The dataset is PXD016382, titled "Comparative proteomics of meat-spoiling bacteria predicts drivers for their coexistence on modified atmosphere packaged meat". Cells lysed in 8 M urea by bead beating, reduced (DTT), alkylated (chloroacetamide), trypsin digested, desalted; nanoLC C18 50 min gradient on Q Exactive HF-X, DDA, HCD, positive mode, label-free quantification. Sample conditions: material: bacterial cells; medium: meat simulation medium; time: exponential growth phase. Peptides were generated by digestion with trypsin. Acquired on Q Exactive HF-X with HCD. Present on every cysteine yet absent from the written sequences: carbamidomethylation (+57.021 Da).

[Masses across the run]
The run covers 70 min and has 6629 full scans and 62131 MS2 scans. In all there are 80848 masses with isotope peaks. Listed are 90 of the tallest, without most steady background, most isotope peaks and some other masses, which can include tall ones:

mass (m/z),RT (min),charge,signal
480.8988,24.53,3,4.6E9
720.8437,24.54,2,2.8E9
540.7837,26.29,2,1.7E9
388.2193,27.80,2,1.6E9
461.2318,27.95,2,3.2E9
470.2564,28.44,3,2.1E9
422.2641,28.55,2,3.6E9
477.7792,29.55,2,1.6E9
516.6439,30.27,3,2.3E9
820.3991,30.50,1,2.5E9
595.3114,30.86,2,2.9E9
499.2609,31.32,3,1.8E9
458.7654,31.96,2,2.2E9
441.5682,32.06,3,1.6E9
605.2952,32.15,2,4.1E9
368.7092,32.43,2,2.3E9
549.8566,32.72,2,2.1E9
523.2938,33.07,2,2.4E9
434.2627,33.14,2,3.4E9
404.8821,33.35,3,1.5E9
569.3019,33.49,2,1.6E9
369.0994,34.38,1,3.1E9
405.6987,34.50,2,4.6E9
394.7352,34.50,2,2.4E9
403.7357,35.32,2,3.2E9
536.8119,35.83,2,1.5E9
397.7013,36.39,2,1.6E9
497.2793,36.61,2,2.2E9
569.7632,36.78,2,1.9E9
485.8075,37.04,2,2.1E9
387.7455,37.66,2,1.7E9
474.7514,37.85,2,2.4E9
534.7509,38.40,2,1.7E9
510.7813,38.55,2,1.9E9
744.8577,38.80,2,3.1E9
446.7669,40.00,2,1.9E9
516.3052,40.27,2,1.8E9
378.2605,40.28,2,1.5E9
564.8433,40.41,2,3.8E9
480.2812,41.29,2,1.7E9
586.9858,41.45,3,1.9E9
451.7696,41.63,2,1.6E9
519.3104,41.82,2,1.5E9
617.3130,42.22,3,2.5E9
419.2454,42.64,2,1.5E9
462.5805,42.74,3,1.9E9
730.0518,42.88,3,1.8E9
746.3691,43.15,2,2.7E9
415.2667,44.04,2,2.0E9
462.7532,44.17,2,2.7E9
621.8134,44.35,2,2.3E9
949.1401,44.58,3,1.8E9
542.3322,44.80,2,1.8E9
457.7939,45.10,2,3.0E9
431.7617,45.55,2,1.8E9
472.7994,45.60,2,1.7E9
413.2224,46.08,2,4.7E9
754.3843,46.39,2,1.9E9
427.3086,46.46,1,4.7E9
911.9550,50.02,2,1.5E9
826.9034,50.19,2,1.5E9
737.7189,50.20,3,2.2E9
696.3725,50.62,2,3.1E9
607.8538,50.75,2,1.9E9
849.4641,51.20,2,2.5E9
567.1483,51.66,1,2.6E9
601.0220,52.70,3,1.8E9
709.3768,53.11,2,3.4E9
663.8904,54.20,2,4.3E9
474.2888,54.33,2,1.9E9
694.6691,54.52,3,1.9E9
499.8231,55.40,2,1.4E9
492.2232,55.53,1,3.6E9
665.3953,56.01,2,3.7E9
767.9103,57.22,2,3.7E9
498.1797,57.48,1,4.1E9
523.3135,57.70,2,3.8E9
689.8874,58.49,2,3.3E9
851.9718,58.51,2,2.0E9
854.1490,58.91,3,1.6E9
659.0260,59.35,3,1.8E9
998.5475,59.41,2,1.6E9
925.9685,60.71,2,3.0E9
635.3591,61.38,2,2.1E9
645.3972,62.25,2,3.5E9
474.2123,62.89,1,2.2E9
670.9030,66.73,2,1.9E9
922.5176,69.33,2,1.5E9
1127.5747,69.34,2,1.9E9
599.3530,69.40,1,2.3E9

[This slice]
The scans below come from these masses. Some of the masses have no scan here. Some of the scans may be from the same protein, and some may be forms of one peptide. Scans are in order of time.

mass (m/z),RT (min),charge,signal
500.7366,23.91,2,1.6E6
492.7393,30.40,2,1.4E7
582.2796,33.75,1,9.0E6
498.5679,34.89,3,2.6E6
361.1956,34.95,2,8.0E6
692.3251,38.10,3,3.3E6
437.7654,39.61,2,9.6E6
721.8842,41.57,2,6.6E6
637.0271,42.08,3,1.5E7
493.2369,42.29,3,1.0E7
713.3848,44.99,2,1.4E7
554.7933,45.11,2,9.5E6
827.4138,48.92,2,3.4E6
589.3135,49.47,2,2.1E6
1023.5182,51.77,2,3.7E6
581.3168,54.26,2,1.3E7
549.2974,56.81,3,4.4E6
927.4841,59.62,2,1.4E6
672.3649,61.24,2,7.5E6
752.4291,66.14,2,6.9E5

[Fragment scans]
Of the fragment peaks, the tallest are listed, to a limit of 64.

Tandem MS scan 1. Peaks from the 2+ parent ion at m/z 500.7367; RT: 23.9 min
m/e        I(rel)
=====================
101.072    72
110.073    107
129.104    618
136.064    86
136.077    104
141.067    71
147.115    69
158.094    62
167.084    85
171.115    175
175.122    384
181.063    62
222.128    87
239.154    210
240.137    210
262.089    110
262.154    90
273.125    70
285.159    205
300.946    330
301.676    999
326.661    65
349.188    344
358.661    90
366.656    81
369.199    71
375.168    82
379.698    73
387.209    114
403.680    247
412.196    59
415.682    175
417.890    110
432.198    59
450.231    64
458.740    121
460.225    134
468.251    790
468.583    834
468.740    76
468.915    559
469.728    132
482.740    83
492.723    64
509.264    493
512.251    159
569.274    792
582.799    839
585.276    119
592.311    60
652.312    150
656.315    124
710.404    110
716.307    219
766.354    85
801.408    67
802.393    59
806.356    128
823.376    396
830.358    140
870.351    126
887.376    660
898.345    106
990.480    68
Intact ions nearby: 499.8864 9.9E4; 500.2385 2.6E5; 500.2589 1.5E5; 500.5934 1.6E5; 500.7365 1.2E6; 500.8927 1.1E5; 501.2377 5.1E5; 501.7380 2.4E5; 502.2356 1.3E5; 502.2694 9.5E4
Ranking:
#1 IGNM(+15.99)GYSSR | confident, 99%
Source protein: Alanine--glyoxylate aminotransferase family protein (RAK27_04655, A0AAW9JQS2)
Peak assignments: 569.274 (y5), 887.376 (y8), 823.376 (y8-CH4SO), 175.122 (y1), 349.188 (y3), 716.307 (y6), 285.159 (b3), 415.682 (y7^2), 171.115 (b2), 512.251 (y4), 652.312 (y6-CH4SO), 830.358 (y7), 870.351 (y8-NH3), 136.077 (immonium Y), 358.661 (y6^2), 262.154 (y2), 766.354 (y7-CH4SO), 468.740 (parent-CH4SO^2), 326.661 (y6-CH4SO^2), 158.094 (y1-NH3), 432.198 (b4)

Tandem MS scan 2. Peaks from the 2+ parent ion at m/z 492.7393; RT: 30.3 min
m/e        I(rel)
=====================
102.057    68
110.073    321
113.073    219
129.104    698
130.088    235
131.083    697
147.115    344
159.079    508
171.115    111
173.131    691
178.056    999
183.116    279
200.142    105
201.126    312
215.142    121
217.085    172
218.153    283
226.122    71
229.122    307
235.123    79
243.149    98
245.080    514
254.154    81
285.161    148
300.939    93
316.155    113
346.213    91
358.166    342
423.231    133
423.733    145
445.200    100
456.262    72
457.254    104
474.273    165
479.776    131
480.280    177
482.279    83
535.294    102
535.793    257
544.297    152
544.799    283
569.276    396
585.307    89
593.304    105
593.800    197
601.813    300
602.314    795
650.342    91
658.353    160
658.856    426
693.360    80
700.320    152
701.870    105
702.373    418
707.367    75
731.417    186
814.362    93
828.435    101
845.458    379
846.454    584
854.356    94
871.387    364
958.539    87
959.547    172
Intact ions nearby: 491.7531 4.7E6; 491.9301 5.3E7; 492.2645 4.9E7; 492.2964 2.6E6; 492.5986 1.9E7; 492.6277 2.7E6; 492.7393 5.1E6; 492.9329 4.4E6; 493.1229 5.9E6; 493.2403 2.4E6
Relative to scan 1, this peptide measures about 15.99 Da lighter. Shared peaks include that scan's b2, b3 and y5. Shifted by that mass: that scan's y6 to 700.320, y7 to 814.362, y8 to 871.387.
Ranking:
#1 IGNMGYSSR | probable, 90%
Source protein: Alanine--glyoxylate aminotransferase family protein (RAK27_04655, A0AAW9JQS2)
Peak assignments: 569.276 (y5), 871.387 (y8), 700.320 (y6), 285.161 (b3), 171.115 (b2), 854.356 (y8-NH3), 814.362 (y7)

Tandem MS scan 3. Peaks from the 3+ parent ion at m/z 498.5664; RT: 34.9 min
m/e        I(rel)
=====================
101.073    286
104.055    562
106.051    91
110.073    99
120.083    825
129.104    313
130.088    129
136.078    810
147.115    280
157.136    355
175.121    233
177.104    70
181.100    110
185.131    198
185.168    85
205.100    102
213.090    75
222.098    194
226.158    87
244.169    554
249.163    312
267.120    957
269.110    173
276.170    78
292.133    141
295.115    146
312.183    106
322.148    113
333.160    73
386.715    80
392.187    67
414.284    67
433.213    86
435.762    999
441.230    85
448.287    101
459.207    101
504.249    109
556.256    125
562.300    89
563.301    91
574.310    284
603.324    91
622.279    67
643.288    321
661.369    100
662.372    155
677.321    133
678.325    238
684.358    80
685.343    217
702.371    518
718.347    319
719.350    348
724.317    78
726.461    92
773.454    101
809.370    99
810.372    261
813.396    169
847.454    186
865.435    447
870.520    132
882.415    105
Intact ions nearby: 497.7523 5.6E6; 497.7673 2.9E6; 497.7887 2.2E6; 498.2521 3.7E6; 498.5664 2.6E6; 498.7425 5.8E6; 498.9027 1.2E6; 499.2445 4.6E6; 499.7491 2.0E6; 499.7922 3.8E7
Ranking:
#1 YQM(+15.99)ELGLSDEHR | confident, 99%
Source protein: Alanine--glyoxylate aminotransferase family protein (RAK27_04655, A0AAW9JQS2)
Peak assignments: 136.078 (immonium Y), 104.055 (immonium M), 643.288 (y5), 101.073 (immonium Q), 175.121 (y1), 813.396 (y7), 292.133 (b2), 556.256 (y4), 322.148 (y5^2), 312.183 (y2), 110.073 (immonium H), 441.230 (y3)

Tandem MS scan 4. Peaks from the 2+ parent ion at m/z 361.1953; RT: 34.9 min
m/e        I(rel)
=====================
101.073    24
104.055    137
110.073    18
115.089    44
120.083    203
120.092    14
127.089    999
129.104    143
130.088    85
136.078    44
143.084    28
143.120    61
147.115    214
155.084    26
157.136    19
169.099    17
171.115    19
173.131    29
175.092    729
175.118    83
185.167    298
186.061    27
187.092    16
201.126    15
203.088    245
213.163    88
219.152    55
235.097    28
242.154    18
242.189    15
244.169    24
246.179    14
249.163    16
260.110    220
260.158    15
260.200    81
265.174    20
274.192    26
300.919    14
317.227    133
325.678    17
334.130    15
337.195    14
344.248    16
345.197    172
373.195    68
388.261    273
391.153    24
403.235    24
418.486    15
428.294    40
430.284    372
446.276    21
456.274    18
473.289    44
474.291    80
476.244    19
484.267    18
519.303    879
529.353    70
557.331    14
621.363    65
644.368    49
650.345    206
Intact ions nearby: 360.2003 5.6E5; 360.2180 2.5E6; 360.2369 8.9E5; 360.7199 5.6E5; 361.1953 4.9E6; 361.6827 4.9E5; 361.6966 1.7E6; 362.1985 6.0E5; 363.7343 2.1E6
Ranking:
#1 AMMAGIK | confident, 98%
Source protein: Alanine--glyoxylate aminotransferase family protein (RAK27_04655, A0AAW9JQS2)
Peak assignments: 519.303 (y5), 175.092 (a2), 388.261 (y4), 203.088 (b2), 260.110 (MAG internal), 147.115 (y1), 650.345 (y6), 129.104 (y1-H2O), 104.055 (immonium M), 130.088 (y1-NH3), 260.200 (y2), 373.195 (MAGI internal), 143.120 (GI-CO internal), 391.153 (MMAG internal), 171.115 (GI internal), 242.154 (AGI internal), 325.678 (y6^2), 334.130 (b3), 242.189 (y2-H2O), 260.158 (y5^2)

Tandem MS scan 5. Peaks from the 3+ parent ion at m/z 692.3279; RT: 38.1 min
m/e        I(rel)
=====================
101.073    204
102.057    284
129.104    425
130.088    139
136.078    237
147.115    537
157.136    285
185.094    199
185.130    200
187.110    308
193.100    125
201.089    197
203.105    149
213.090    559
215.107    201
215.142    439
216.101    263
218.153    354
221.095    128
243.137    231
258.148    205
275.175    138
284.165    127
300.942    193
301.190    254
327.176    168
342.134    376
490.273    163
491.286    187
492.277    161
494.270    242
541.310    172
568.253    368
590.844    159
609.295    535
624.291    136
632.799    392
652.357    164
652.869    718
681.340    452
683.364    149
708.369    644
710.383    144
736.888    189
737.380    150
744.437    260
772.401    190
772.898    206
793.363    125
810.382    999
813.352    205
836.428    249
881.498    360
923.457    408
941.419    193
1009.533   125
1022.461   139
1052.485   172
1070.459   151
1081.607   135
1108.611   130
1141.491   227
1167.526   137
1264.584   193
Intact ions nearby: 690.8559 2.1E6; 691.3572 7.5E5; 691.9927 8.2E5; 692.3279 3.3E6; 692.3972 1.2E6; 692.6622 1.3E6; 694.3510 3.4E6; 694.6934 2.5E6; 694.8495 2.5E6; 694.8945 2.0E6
Ranking:
#1 TNSHQIEPDESQVDFEAK isolated at M+1 | confident, 99%
Source protein: DUF2157 domain-containing protein (RAK27_07160, A0AAW9K1X6)
Peak assignments: 810.382 (b7), 708.369 (y6), 147.115 (y1), 609.295 (y5), 681.340 (b6), 129.104 (y1-H2O), 923.457 (y8), 632.799 (y11^2), 342.134 (EPD internal), 568.253 (b5), 218.153 (y2), 102.057 (immonium E), 216.101 (b2), 836.428 (y7), 494.270 (y4), 101.073 (immonium Q), 1264.584 (y11), 1052.485 (y9), 130.088 (y1-NH3), 1022.461 (b9), 1167.526 (y10), 624.291 (y11-NH3^2), 793.363 (b7-NH3)

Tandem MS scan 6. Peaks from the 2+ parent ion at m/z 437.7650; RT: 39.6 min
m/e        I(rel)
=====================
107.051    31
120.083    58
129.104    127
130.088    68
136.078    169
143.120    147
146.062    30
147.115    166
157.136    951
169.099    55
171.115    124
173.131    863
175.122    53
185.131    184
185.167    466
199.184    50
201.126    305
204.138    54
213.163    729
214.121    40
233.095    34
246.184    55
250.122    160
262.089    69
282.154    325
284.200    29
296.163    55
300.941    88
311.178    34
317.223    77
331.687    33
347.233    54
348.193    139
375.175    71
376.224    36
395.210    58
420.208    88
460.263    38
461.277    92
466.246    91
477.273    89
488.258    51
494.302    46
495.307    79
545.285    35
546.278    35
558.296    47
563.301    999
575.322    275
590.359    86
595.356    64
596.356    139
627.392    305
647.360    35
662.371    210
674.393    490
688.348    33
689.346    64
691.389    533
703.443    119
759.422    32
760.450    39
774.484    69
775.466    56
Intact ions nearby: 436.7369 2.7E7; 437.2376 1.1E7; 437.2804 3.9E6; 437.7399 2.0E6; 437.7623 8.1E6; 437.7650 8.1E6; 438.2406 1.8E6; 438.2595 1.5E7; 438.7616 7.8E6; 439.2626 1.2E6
Ranking:
#1 VLVPAYGR | probable, 90%
Source protein: Alanine--glyoxylate aminotransferase family protein (RAK27_04655, A0AAW9JQS2)
Peak assignments: 563.301 (y5), 213.163 (b2), 185.167 (a2), 282.154 (y5^2), 662.371 (y6), 136.078 (immonium Y), 466.246 (y4), 395.210 (y3), 175.122 (y1), 546.278 (y5-NH3), 331.687 (y6^2)
Probable co-eluting peptide: VALLTGATK, 2+, precursor 437.28. Ions: 147.115 (y1), 171.115 (b2), 284.200 (b3), 376.224 (y4), 477.273 (y5), 590.359 (y6), 703.443 (y7), 774.484 (y8)

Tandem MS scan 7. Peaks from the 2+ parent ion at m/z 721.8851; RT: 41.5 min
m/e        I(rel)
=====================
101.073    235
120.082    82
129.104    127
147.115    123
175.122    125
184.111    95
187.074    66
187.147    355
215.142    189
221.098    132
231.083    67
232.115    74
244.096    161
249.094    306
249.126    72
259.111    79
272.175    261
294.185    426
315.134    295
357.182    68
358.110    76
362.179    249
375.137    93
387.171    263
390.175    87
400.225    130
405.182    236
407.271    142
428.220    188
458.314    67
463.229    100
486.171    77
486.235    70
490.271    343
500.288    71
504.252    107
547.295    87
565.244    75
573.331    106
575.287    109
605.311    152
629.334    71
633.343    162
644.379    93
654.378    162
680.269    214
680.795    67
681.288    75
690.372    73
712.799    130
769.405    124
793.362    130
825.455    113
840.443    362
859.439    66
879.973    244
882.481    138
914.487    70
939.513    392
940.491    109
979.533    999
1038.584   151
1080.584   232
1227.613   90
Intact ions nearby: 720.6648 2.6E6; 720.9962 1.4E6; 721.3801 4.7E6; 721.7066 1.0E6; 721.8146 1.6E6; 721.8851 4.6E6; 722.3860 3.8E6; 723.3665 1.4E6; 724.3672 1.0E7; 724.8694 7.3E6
Ranking:
#1 TIM(+15.99)TPGPVEVEPR isolated at M+1 | confident, 99%
Source protein: Alanine--glyoxylate aminotransferase family protein (RAK27_04655, A0AAW9JQS2)
Peak assignments: 979.533 (y9), 187.147 (a2), 490.271 (y9^2), 272.175 (y2), 362.179 (b3), 1080.584 (y10), 215.142 (b2), 605.311 (y11-H2O^2), 882.481 (y8), 175.122 (y1), 825.455 (y7), 463.229 (b4), 1227.613 (y11), 500.288 (y4), 629.334 (y5)

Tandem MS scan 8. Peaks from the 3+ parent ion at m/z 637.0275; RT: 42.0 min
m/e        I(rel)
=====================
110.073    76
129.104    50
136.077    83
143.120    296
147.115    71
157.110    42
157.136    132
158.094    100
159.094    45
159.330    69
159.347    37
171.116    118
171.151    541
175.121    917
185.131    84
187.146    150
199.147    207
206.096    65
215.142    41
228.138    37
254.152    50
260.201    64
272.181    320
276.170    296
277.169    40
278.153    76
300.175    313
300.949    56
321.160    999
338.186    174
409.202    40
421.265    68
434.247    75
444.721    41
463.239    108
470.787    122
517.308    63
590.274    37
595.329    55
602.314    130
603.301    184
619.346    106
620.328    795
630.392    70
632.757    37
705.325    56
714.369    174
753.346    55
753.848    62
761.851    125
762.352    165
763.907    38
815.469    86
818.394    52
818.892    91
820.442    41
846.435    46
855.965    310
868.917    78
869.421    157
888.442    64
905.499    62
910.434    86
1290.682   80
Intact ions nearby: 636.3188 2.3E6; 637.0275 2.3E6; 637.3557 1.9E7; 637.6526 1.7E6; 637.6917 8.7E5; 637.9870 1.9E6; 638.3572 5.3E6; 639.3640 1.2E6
Ranking:
#1 VVALVHGETSTGQIQELK | confident, 99%
Source protein: Alanine--glyoxylate aminotransferase family protein (RAK27_04655, A0AAW9JQS2)
Peak assignments: 171.151 (a2), 855.965 (y16^2), 199.147 (b2), 714.369 (y13^2), 815.469 (y7), 1290.682 (y12), 110.073 (immonium H), 147.115 (y1), 630.392 (y5), 260.201 (y2), 517.308 (y4), 905.499 (y17^2), 129.104 (y1-H2O), 820.442 (y15^2), 763.907 (y14^2)

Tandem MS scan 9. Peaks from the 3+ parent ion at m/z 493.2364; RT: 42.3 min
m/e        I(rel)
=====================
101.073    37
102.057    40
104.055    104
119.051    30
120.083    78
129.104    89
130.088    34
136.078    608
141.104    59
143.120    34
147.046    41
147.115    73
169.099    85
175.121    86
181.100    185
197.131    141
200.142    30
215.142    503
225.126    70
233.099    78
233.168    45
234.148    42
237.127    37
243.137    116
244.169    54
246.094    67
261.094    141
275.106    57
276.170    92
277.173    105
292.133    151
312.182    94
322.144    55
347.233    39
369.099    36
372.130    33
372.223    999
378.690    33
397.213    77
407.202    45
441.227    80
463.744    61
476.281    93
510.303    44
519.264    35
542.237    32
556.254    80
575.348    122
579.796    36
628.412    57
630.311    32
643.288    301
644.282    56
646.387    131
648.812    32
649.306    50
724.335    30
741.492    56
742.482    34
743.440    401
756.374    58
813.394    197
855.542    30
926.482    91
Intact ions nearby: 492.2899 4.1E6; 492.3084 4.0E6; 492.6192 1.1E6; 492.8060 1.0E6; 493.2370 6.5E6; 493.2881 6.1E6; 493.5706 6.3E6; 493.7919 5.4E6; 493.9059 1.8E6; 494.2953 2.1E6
Against scan 3, the neutral mass is about 15.99 Da lighter. Recurring here: that scan's b2, y1, y2, y3, y4, y5, y5^2 and y7.
Ranking:
#1 YQMELGLSDEHR | confident, 99%
Source protein: Alanine--glyoxylate aminotransferase family protein (RAK27_04655, A0AAW9JQS2)
Peak assignments: 136.078 (immonium Y), 643.288 (y5), 813.394 (y7), 292.133 (b2), 104.055 (immonium M), 312.182 (y2), 926.482 (y8), 175.121 (y1), 441.227 (y3), 556.254 (y4), 463.744 (y8^2), 756.374 (y6), 275.106 (b2-NH3), 322.144 (y5^2), 649.306 (y11-NH3^2), 407.202 (y7^2), 102.057 (immonium E), 101.073 (immonium Q), 519.264 (y9-H2O^2), 378.690 (y6^2), 648.812 (y11-H2O^2)
Probable co-eluting peptide: ELPAVEISK, 2+, precursor 493.29. Ions: 147.115 (y1), 234.148 (y2), 243.137 (b2), 347.233 (y3), 476.281 (y4), 575.348 (y5), 646.387 (y6), 743.440 (y7)

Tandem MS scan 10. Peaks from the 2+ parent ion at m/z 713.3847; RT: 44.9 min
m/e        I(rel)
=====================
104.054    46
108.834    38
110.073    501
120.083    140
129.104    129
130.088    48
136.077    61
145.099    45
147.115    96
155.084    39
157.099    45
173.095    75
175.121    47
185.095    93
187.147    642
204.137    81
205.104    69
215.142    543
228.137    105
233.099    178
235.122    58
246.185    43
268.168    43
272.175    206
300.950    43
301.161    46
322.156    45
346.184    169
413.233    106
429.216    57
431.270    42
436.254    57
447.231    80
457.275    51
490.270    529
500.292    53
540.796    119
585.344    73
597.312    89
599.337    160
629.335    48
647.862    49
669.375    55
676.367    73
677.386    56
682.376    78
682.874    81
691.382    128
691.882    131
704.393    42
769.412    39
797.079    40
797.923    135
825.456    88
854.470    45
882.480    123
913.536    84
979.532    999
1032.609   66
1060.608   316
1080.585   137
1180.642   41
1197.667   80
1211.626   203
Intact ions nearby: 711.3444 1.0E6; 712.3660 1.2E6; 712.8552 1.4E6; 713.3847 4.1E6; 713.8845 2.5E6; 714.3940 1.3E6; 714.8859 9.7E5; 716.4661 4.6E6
Ranking:
#1 TIMTPGPVEVEPR | confident, 99%
Source protein: Alanine--glyoxylate aminotransferase family protein (RAK27_04655, A0AAW9JQS2)
Peak assignments: 979.532 (y9), 187.147 (a2), 215.142 (b2), 490.270 (y9^2), 272.175 (y2), 1211.626 (y11), 233.099 (MT internal), 346.184 (b3), 1080.585 (y10), 882.480 (y8), 540.796 (y10^2), 413.233 (y7^2), 597.312 (y11-H2O^2), 825.456 (y7), 447.231 (b4), 205.104 (MT-CO internal), 500.292 (y4), 629.335 (y5), 175.121 (y1), 104.054 (immonium M), 155.084 (PG internal)

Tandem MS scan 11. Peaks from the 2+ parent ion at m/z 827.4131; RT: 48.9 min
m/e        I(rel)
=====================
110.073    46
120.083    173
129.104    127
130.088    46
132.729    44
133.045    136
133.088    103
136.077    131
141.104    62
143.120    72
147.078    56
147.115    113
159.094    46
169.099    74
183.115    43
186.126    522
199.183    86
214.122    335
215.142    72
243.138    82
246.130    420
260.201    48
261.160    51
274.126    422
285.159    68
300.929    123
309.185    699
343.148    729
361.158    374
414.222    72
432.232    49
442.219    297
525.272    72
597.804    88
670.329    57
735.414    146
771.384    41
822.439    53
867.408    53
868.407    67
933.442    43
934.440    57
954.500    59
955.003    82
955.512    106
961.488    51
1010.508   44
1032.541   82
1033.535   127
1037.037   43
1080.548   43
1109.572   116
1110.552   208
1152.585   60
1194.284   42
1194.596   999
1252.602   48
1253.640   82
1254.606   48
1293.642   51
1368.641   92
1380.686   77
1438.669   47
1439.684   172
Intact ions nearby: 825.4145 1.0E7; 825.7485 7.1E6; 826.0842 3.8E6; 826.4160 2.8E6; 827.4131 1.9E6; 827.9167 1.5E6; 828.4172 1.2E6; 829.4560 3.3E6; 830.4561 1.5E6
Ranking:
#1 CLSVPSGMSPITYNK | probable, 85%
#2 another sequence or form | unlikely, 15%
Peak assignments: 1194.596 (y11), 343.148 (b3-H2O), 274.126 (b2), 246.130 (a2), 361.158 (b3), 442.219 (b4-H2O), 735.414 (y6), 133.045 (a1), 136.077 (immonium Y), 129.104 (y1-H2O), 147.115 (y1), 597.804 (y11^2), 1380.686 (y13), 525.272 (y4), 215.142 (IT internal), 822.439 (y7), 1293.642 (y12), 261.160 (y2), 130.088 (y1-NH3), 1010.508 (y9)

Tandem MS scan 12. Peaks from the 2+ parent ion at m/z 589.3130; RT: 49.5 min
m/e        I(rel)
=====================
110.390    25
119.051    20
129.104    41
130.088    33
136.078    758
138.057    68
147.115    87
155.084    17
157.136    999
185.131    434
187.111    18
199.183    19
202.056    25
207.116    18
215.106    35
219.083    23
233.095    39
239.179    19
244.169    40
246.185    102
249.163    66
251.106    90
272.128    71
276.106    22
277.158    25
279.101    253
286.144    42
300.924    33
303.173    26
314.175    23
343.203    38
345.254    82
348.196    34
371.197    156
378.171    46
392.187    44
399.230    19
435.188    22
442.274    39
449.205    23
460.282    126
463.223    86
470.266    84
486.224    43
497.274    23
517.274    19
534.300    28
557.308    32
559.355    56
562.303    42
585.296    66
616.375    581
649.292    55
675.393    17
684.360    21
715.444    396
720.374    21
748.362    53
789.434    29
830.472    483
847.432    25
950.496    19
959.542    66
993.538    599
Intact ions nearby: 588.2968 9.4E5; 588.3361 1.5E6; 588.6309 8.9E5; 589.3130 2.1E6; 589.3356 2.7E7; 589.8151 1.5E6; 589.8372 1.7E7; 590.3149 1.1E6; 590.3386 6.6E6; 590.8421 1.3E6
Ranking:
#1 AM(+15.99)GLNLFGNPK | probable, 90%
Source protein: Alanine--glyoxylate aminotransferase family protein (RAK27_04655, A0AAW9JQS2)
Peak assignments: 147.115 (y1), 959.542 (y9), 562.303 (y5), 129.104 (y1-H2O), 244.169 (y2), 130.088 (y1-NH3), 789.434 (y7), 219.083 (b2), 276.106 (b3), 675.393 (y6), 155.084 (b2-CH4SO)

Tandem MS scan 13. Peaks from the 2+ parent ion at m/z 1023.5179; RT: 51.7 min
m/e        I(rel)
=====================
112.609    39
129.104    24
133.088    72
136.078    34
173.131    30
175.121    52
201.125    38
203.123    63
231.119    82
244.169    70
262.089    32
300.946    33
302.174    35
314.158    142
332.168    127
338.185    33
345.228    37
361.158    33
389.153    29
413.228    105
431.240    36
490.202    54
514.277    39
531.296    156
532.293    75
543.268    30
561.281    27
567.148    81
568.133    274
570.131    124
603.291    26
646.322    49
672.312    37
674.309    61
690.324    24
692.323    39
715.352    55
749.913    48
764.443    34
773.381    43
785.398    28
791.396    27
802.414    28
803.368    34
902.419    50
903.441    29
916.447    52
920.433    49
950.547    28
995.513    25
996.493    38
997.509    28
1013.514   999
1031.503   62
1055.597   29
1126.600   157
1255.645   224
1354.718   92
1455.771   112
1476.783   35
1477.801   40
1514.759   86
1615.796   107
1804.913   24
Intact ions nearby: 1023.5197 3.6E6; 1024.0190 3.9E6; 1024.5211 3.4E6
Ranking:
#1 MVTVTCVEIPNGVDGEAVR | confident, 99%
Source protein: Alanine--glyoxylate aminotransferase family protein (RAK27_04655, A0AAW9JQS2)
Peak assignments: 1013.514 (y10), 1255.645 (y12), 1126.600 (y11), 531.296 (y5), 314.158 (b3-H2O), 332.168 (b3), 1615.796 (y15), 413.228 (b4-H2O), 1354.718 (y13), 1514.759 (y14), 231.119 (b2), 532.293 (b5), 203.123 (a2), 674.309 (b6-H2O), 490.202 (TCVE internal), 175.121 (y1), 902.419 (b8-H2O), 920.433 (b8), 646.322 (y6), 773.381 (b7-H2O), 514.277 (b5-H2O), 692.323 (b6), 201.125 (VT internal), 996.493 (y10-NH3), 345.228 (y3), 431.240 (b4), 302.174 (TVT internal), 361.158 (VTC internal), 262.089 (TC internal), 173.131 (VT-CO internal), 389.153 (CVE internal), 802.414 (y8), 791.396 (b7)

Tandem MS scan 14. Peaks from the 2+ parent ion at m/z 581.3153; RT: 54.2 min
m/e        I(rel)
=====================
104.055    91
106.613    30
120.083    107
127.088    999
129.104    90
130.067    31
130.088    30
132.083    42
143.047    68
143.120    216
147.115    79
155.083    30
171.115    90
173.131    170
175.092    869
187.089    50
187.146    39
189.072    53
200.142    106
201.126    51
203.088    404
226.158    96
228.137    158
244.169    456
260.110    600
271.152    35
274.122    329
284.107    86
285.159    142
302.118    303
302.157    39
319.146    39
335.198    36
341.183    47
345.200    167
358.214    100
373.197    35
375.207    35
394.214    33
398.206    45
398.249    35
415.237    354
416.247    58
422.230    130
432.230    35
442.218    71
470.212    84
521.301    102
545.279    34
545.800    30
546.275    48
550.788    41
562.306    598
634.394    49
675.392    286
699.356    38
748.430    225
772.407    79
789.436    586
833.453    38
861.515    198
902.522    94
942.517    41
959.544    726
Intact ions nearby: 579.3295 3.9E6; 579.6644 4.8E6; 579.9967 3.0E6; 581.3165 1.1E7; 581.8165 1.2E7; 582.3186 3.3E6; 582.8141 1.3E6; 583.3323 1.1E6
Against scan 12, the neutral mass is about 16.00 Da lighter. Shared peaks include that scan's y1, y2, y5, y6, y7 and y9. Moved by the same mass: scan 12's b2 to 203.088, b3 to 260.110.
Ranking:
#1 AMGLNLFGNPK | confident, 99%
Source protein: Alanine--glyoxylate aminotransferase family protein (RAK27_04655, A0AAW9JQS2)
Peak assignments: 175.092 (a2), 959.544 (y9), 260.110 (b3), 562.306 (y5), 789.436 (y7), 244.169 (y2), 203.088 (b2), 415.237 (y4), 675.392 (y6), 143.120 (GL-CO internal), 345.200 (a4), 228.137 (LN internal), 285.159 (GLN internal), 120.083 (immonium F), 200.142 (LN-CO internal), 358.214 (y3), 226.158 (y2-H2O), 902.522 (y8), 104.055 (immonium M), 171.115 (GL internal), 129.104 (y1-H2O), 470.212 (b5-NH3), 147.115 (y1), 772.407 (y7-NH3), 189.072 (MG internal), 341.183 (y3-NH3), 398.206 (y4-NH3), 942.517 (y9-NH3), 302.157 (MGL internal), 319.146 (FGN internal), 373.197 (b4), 375.207 (NLF internal), 432.230 (NLFG internal), 545.279 (y5-NH3), 545.800 (y10^2), 130.088 (y1-NH3)

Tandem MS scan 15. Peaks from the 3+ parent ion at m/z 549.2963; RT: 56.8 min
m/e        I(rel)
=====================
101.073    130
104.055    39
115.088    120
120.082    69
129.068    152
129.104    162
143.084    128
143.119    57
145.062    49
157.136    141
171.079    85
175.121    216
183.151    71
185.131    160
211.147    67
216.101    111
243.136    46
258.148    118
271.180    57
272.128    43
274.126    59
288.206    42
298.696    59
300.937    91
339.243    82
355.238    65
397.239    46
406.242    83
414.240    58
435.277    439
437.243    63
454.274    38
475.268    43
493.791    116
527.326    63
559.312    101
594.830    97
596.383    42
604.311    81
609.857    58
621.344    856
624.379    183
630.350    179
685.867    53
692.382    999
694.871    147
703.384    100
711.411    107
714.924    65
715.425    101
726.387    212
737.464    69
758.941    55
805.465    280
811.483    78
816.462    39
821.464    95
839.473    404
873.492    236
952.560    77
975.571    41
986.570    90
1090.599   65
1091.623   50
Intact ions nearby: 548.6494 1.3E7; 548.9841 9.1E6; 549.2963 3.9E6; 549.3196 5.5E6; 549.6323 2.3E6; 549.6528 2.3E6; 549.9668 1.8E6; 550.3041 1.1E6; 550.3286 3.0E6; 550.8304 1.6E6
Ranking:
#1 SGLEAAMLGLVEKGDR | confident, 99%
Source protein: Alanine--glyoxylate aminotransferase family protein (RAK27_04655, A0AAW9JQS2)
Peak assignments: 621.344 (y12-H2O^2), 873.492 (y8), 175.121 (y1), 630.350 (y12^2), 694.871 (y13^2), 258.148 (b3), 493.791 (y9^2), 559.312 (y10^2), 703.384 (y6), 594.830 (y11^2), 986.570 (y9), 604.311 (y5), 274.126 (AAM internal), 414.240 (VEKG internal), 685.867 (y13-H2O^2), 145.062 (b2), 475.268 (y4), 272.128 (EAA internal), 104.055 (immonium M), 816.462 (y7)
Probable co-eluting peptide: GASPLKDGILAADFLR, 3+, precursor 548.65. Ions: 129.068 (b2), 216.101 (b3), 288.206 (y2), 435.277 (y3), 692.382 (y6), 726.387 (b8), 805.465 (y7), 839.473 (b9), 952.560 (b10), 975.571 (y9), 1090.599 (y10)

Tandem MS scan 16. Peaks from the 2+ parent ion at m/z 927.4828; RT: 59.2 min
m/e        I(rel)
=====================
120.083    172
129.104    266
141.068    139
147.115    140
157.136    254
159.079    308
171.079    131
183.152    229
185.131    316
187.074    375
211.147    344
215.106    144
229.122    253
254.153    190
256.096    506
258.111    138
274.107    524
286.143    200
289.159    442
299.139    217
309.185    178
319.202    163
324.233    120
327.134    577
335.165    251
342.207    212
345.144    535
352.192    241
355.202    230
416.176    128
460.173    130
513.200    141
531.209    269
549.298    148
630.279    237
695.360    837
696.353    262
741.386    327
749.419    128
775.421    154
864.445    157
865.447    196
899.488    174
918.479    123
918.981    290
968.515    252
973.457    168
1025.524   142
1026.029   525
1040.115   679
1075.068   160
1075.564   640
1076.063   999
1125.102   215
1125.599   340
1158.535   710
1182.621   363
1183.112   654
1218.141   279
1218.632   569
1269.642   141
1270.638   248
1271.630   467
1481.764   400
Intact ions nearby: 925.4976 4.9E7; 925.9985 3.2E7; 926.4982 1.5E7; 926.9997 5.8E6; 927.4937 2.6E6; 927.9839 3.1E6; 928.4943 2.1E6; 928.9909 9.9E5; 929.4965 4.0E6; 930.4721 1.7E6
Ranking:
#1 ALSTPIIGQYDPEFFR | probable, 90%
Source protein: Alanine--glyoxylate aminotransferase family protein (RAK27_04655, A0AAW9JQS2)
Peak assignments: 695.360 (y5), 1158.535 (y9), 1271.630 (y10), 1481.764 (y12), 741.386 (y12^2), 185.131 (b2), 918.981 (parent-NH3^2), 157.136 (a2), 355.202 (b4-H2O), 286.143 (STP internal), 254.153 (b3-H2O), 120.083 (immonium F), 973.457 (y7), 918.479 (parent-H2O^2), 324.233 (PII internal)

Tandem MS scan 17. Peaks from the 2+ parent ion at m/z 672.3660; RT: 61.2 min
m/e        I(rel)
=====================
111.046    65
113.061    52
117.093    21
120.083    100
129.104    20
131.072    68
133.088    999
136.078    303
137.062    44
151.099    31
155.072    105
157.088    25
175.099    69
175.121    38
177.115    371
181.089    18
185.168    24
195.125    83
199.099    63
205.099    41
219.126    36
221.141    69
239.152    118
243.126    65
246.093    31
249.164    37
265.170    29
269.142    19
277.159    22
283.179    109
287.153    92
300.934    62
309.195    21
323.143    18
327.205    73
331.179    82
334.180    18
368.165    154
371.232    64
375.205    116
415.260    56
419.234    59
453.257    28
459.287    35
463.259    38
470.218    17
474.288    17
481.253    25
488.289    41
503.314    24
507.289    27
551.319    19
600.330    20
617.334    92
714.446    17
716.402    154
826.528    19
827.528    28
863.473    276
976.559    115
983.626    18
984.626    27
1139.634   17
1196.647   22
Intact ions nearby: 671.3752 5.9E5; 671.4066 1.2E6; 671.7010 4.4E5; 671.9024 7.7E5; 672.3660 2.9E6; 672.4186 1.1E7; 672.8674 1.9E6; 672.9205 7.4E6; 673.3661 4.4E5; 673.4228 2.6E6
Ranking:
#1 FGYLFVELAER | confident, 99%
Source protein: Alanine--glyoxylate aminotransferase family protein (RAK27_04655, A0AAW9JQS2)
Peak assignments: 136.078 (immonium Y), 863.473 (y7), 716.402 (y6), 368.165 (b3), 375.205 (y3), 976.559 (y8), 120.083 (immonium F), 617.334 (y5), 205.099 (b2), 488.289 (y4), 175.121 (y1), 453.257 (a4), 481.253 (b4), 1196.647 (y10), 334.180 (GYL internal), 1139.634 (y9)

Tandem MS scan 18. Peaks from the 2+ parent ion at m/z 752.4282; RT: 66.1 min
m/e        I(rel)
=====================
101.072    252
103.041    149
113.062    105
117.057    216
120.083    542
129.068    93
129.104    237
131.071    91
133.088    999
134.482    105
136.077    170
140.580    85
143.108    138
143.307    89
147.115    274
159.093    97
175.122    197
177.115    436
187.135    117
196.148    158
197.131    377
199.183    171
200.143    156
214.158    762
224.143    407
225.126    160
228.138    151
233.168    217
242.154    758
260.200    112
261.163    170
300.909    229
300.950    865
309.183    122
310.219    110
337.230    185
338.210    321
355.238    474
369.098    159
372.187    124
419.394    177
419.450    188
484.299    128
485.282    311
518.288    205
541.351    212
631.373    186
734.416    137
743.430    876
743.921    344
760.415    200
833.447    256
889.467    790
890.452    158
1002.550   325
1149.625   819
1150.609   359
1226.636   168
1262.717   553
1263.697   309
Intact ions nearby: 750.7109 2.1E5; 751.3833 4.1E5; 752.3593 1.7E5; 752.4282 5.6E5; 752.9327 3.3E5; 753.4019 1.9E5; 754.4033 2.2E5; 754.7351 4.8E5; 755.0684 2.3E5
Ranking:
#1 QLIFLEEIEELK | confident, 99%
Source protein: DUF2157 domain-containing protein (RAK27_07160, A0AAW9K1X6)
Peak assignments: 743.430 (parent-H2O^2), 1149.625 (y9), 889.467 (y7), 214.158 (a2), 242.154 (b2), 1262.717 (y10), 120.083 (immonium F), 355.238 (b3), 224.143 (b2-H2O), 743.921 (parent-NH3^2), 1002.550 (y8), 338.210 (b3-NH3), 485.282 (b4-NH3), 147.115 (y1), 101.072 (a1), 129.104 (y1-H2O), 233.168 (IF-CO internal), 518.288 (y4), 760.415 (y6), 631.373 (y5), 337.230 (b3-H2O), 261.163 (IF internal), 1226.636 (b10-H2O), 225.126 (b2-NH3), 484.299 (b4-H2O), 260.200 (y2)

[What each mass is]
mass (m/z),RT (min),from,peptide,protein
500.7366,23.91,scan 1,IGNM(+15.99)GYSSR,Alanine--glyoxylate aminotransferase family protein (A0AAW9JQS2)
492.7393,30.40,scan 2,IGNMGYSSR,Alanine--glyoxylate aminotransferase family protein (A0AAW9JQS2)
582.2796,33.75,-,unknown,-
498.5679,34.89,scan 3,YQM(+15.99)ELGLSDEHR,Alanine--glyoxylate aminotransferase family protein (A0AAW9JQS2)
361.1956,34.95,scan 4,AMMAGIK,Alanine--glyoxylate aminotransferase family protein (A0AAW9JQS2)
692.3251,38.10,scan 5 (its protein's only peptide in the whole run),TNSHQIEPDESQVDFEAK isolated at M+1,DUF2157 domain-containing protein (A0AAW9K1X6) (rests on one peptide)
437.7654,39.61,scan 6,VLVPAYGR,Alanine--glyoxylate aminotransferase family protein (A0AAW9JQS2)
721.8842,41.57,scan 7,TIM(+15.99)TPGPVEVEPR isolated at M+1,Alanine--glyoxylate aminotransferase family protein (A0AAW9JQS2)
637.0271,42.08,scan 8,VVALVHGETSTGQIQELK,Alanine--glyoxylate aminotransferase family protein (A0AAW9JQS2)
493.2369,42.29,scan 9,YQMELGLSDEHR,Alanine--glyoxylate aminotransferase family protein (A0AAW9JQS2)
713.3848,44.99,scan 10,TIMTPGPVEVEPR,Alanine--glyoxylate aminotransferase family protein (A0AAW9JQS2)
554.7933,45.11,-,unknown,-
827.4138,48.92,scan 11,CLSVPSGMSPITYNK,-
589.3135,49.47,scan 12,AM(+15.99)GLNLFGNPK,Alanine--glyoxylate aminotransferase family protein (A0AAW9JQS2)
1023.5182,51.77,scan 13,MVTVTCVEIPNGVDGEAVR,Alanine--glyoxylate aminotransferase family protein (A0AAW9JQS2)
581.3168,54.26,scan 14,AMGLNLFGNPK,Alanine--glyoxylate aminotransferase family protein (A0AAW9JQS2)
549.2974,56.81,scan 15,SGLEAAMLGLVEKGDR,Alanine--glyoxylate aminotransferase family protein (A0AAW9JQS2)
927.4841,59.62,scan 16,ALSTPIIGQYDPEFFR,Alanine--glyoxylate aminotransferase family protein (A0AAW9JQS2)
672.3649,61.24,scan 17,FGYLFVELAER,Alanine--glyoxylate aminotransferase family protein (A0AAW9JQS2)
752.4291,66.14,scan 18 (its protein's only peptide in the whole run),QLIFLEEIEELK,DUF2157 domain-containing protein (A0AAW9K1X6) (rests on one peptide)

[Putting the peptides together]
- Scans 1, 2, 3, 4, 6, 7, 8, 9, 10, 12, 13, 14, 15, 16 and 17: 11 peptides of Alanine--glyoxylate aminotransferase family protein (RAK27_04655, A0AAW9JQS2). These scans cover residues 11-23, 27-42, 71-105, 137-154, 221-232, 294-311, 314-332 and 357-365 of its 404 residues.
- Scans 5 and 18: 2 peptides of DUF2157 domain-containing protein (RAK27_07160, A0AAW9K1X6). These scans cover residues 15-26 and 123-140 of its 1384 residues.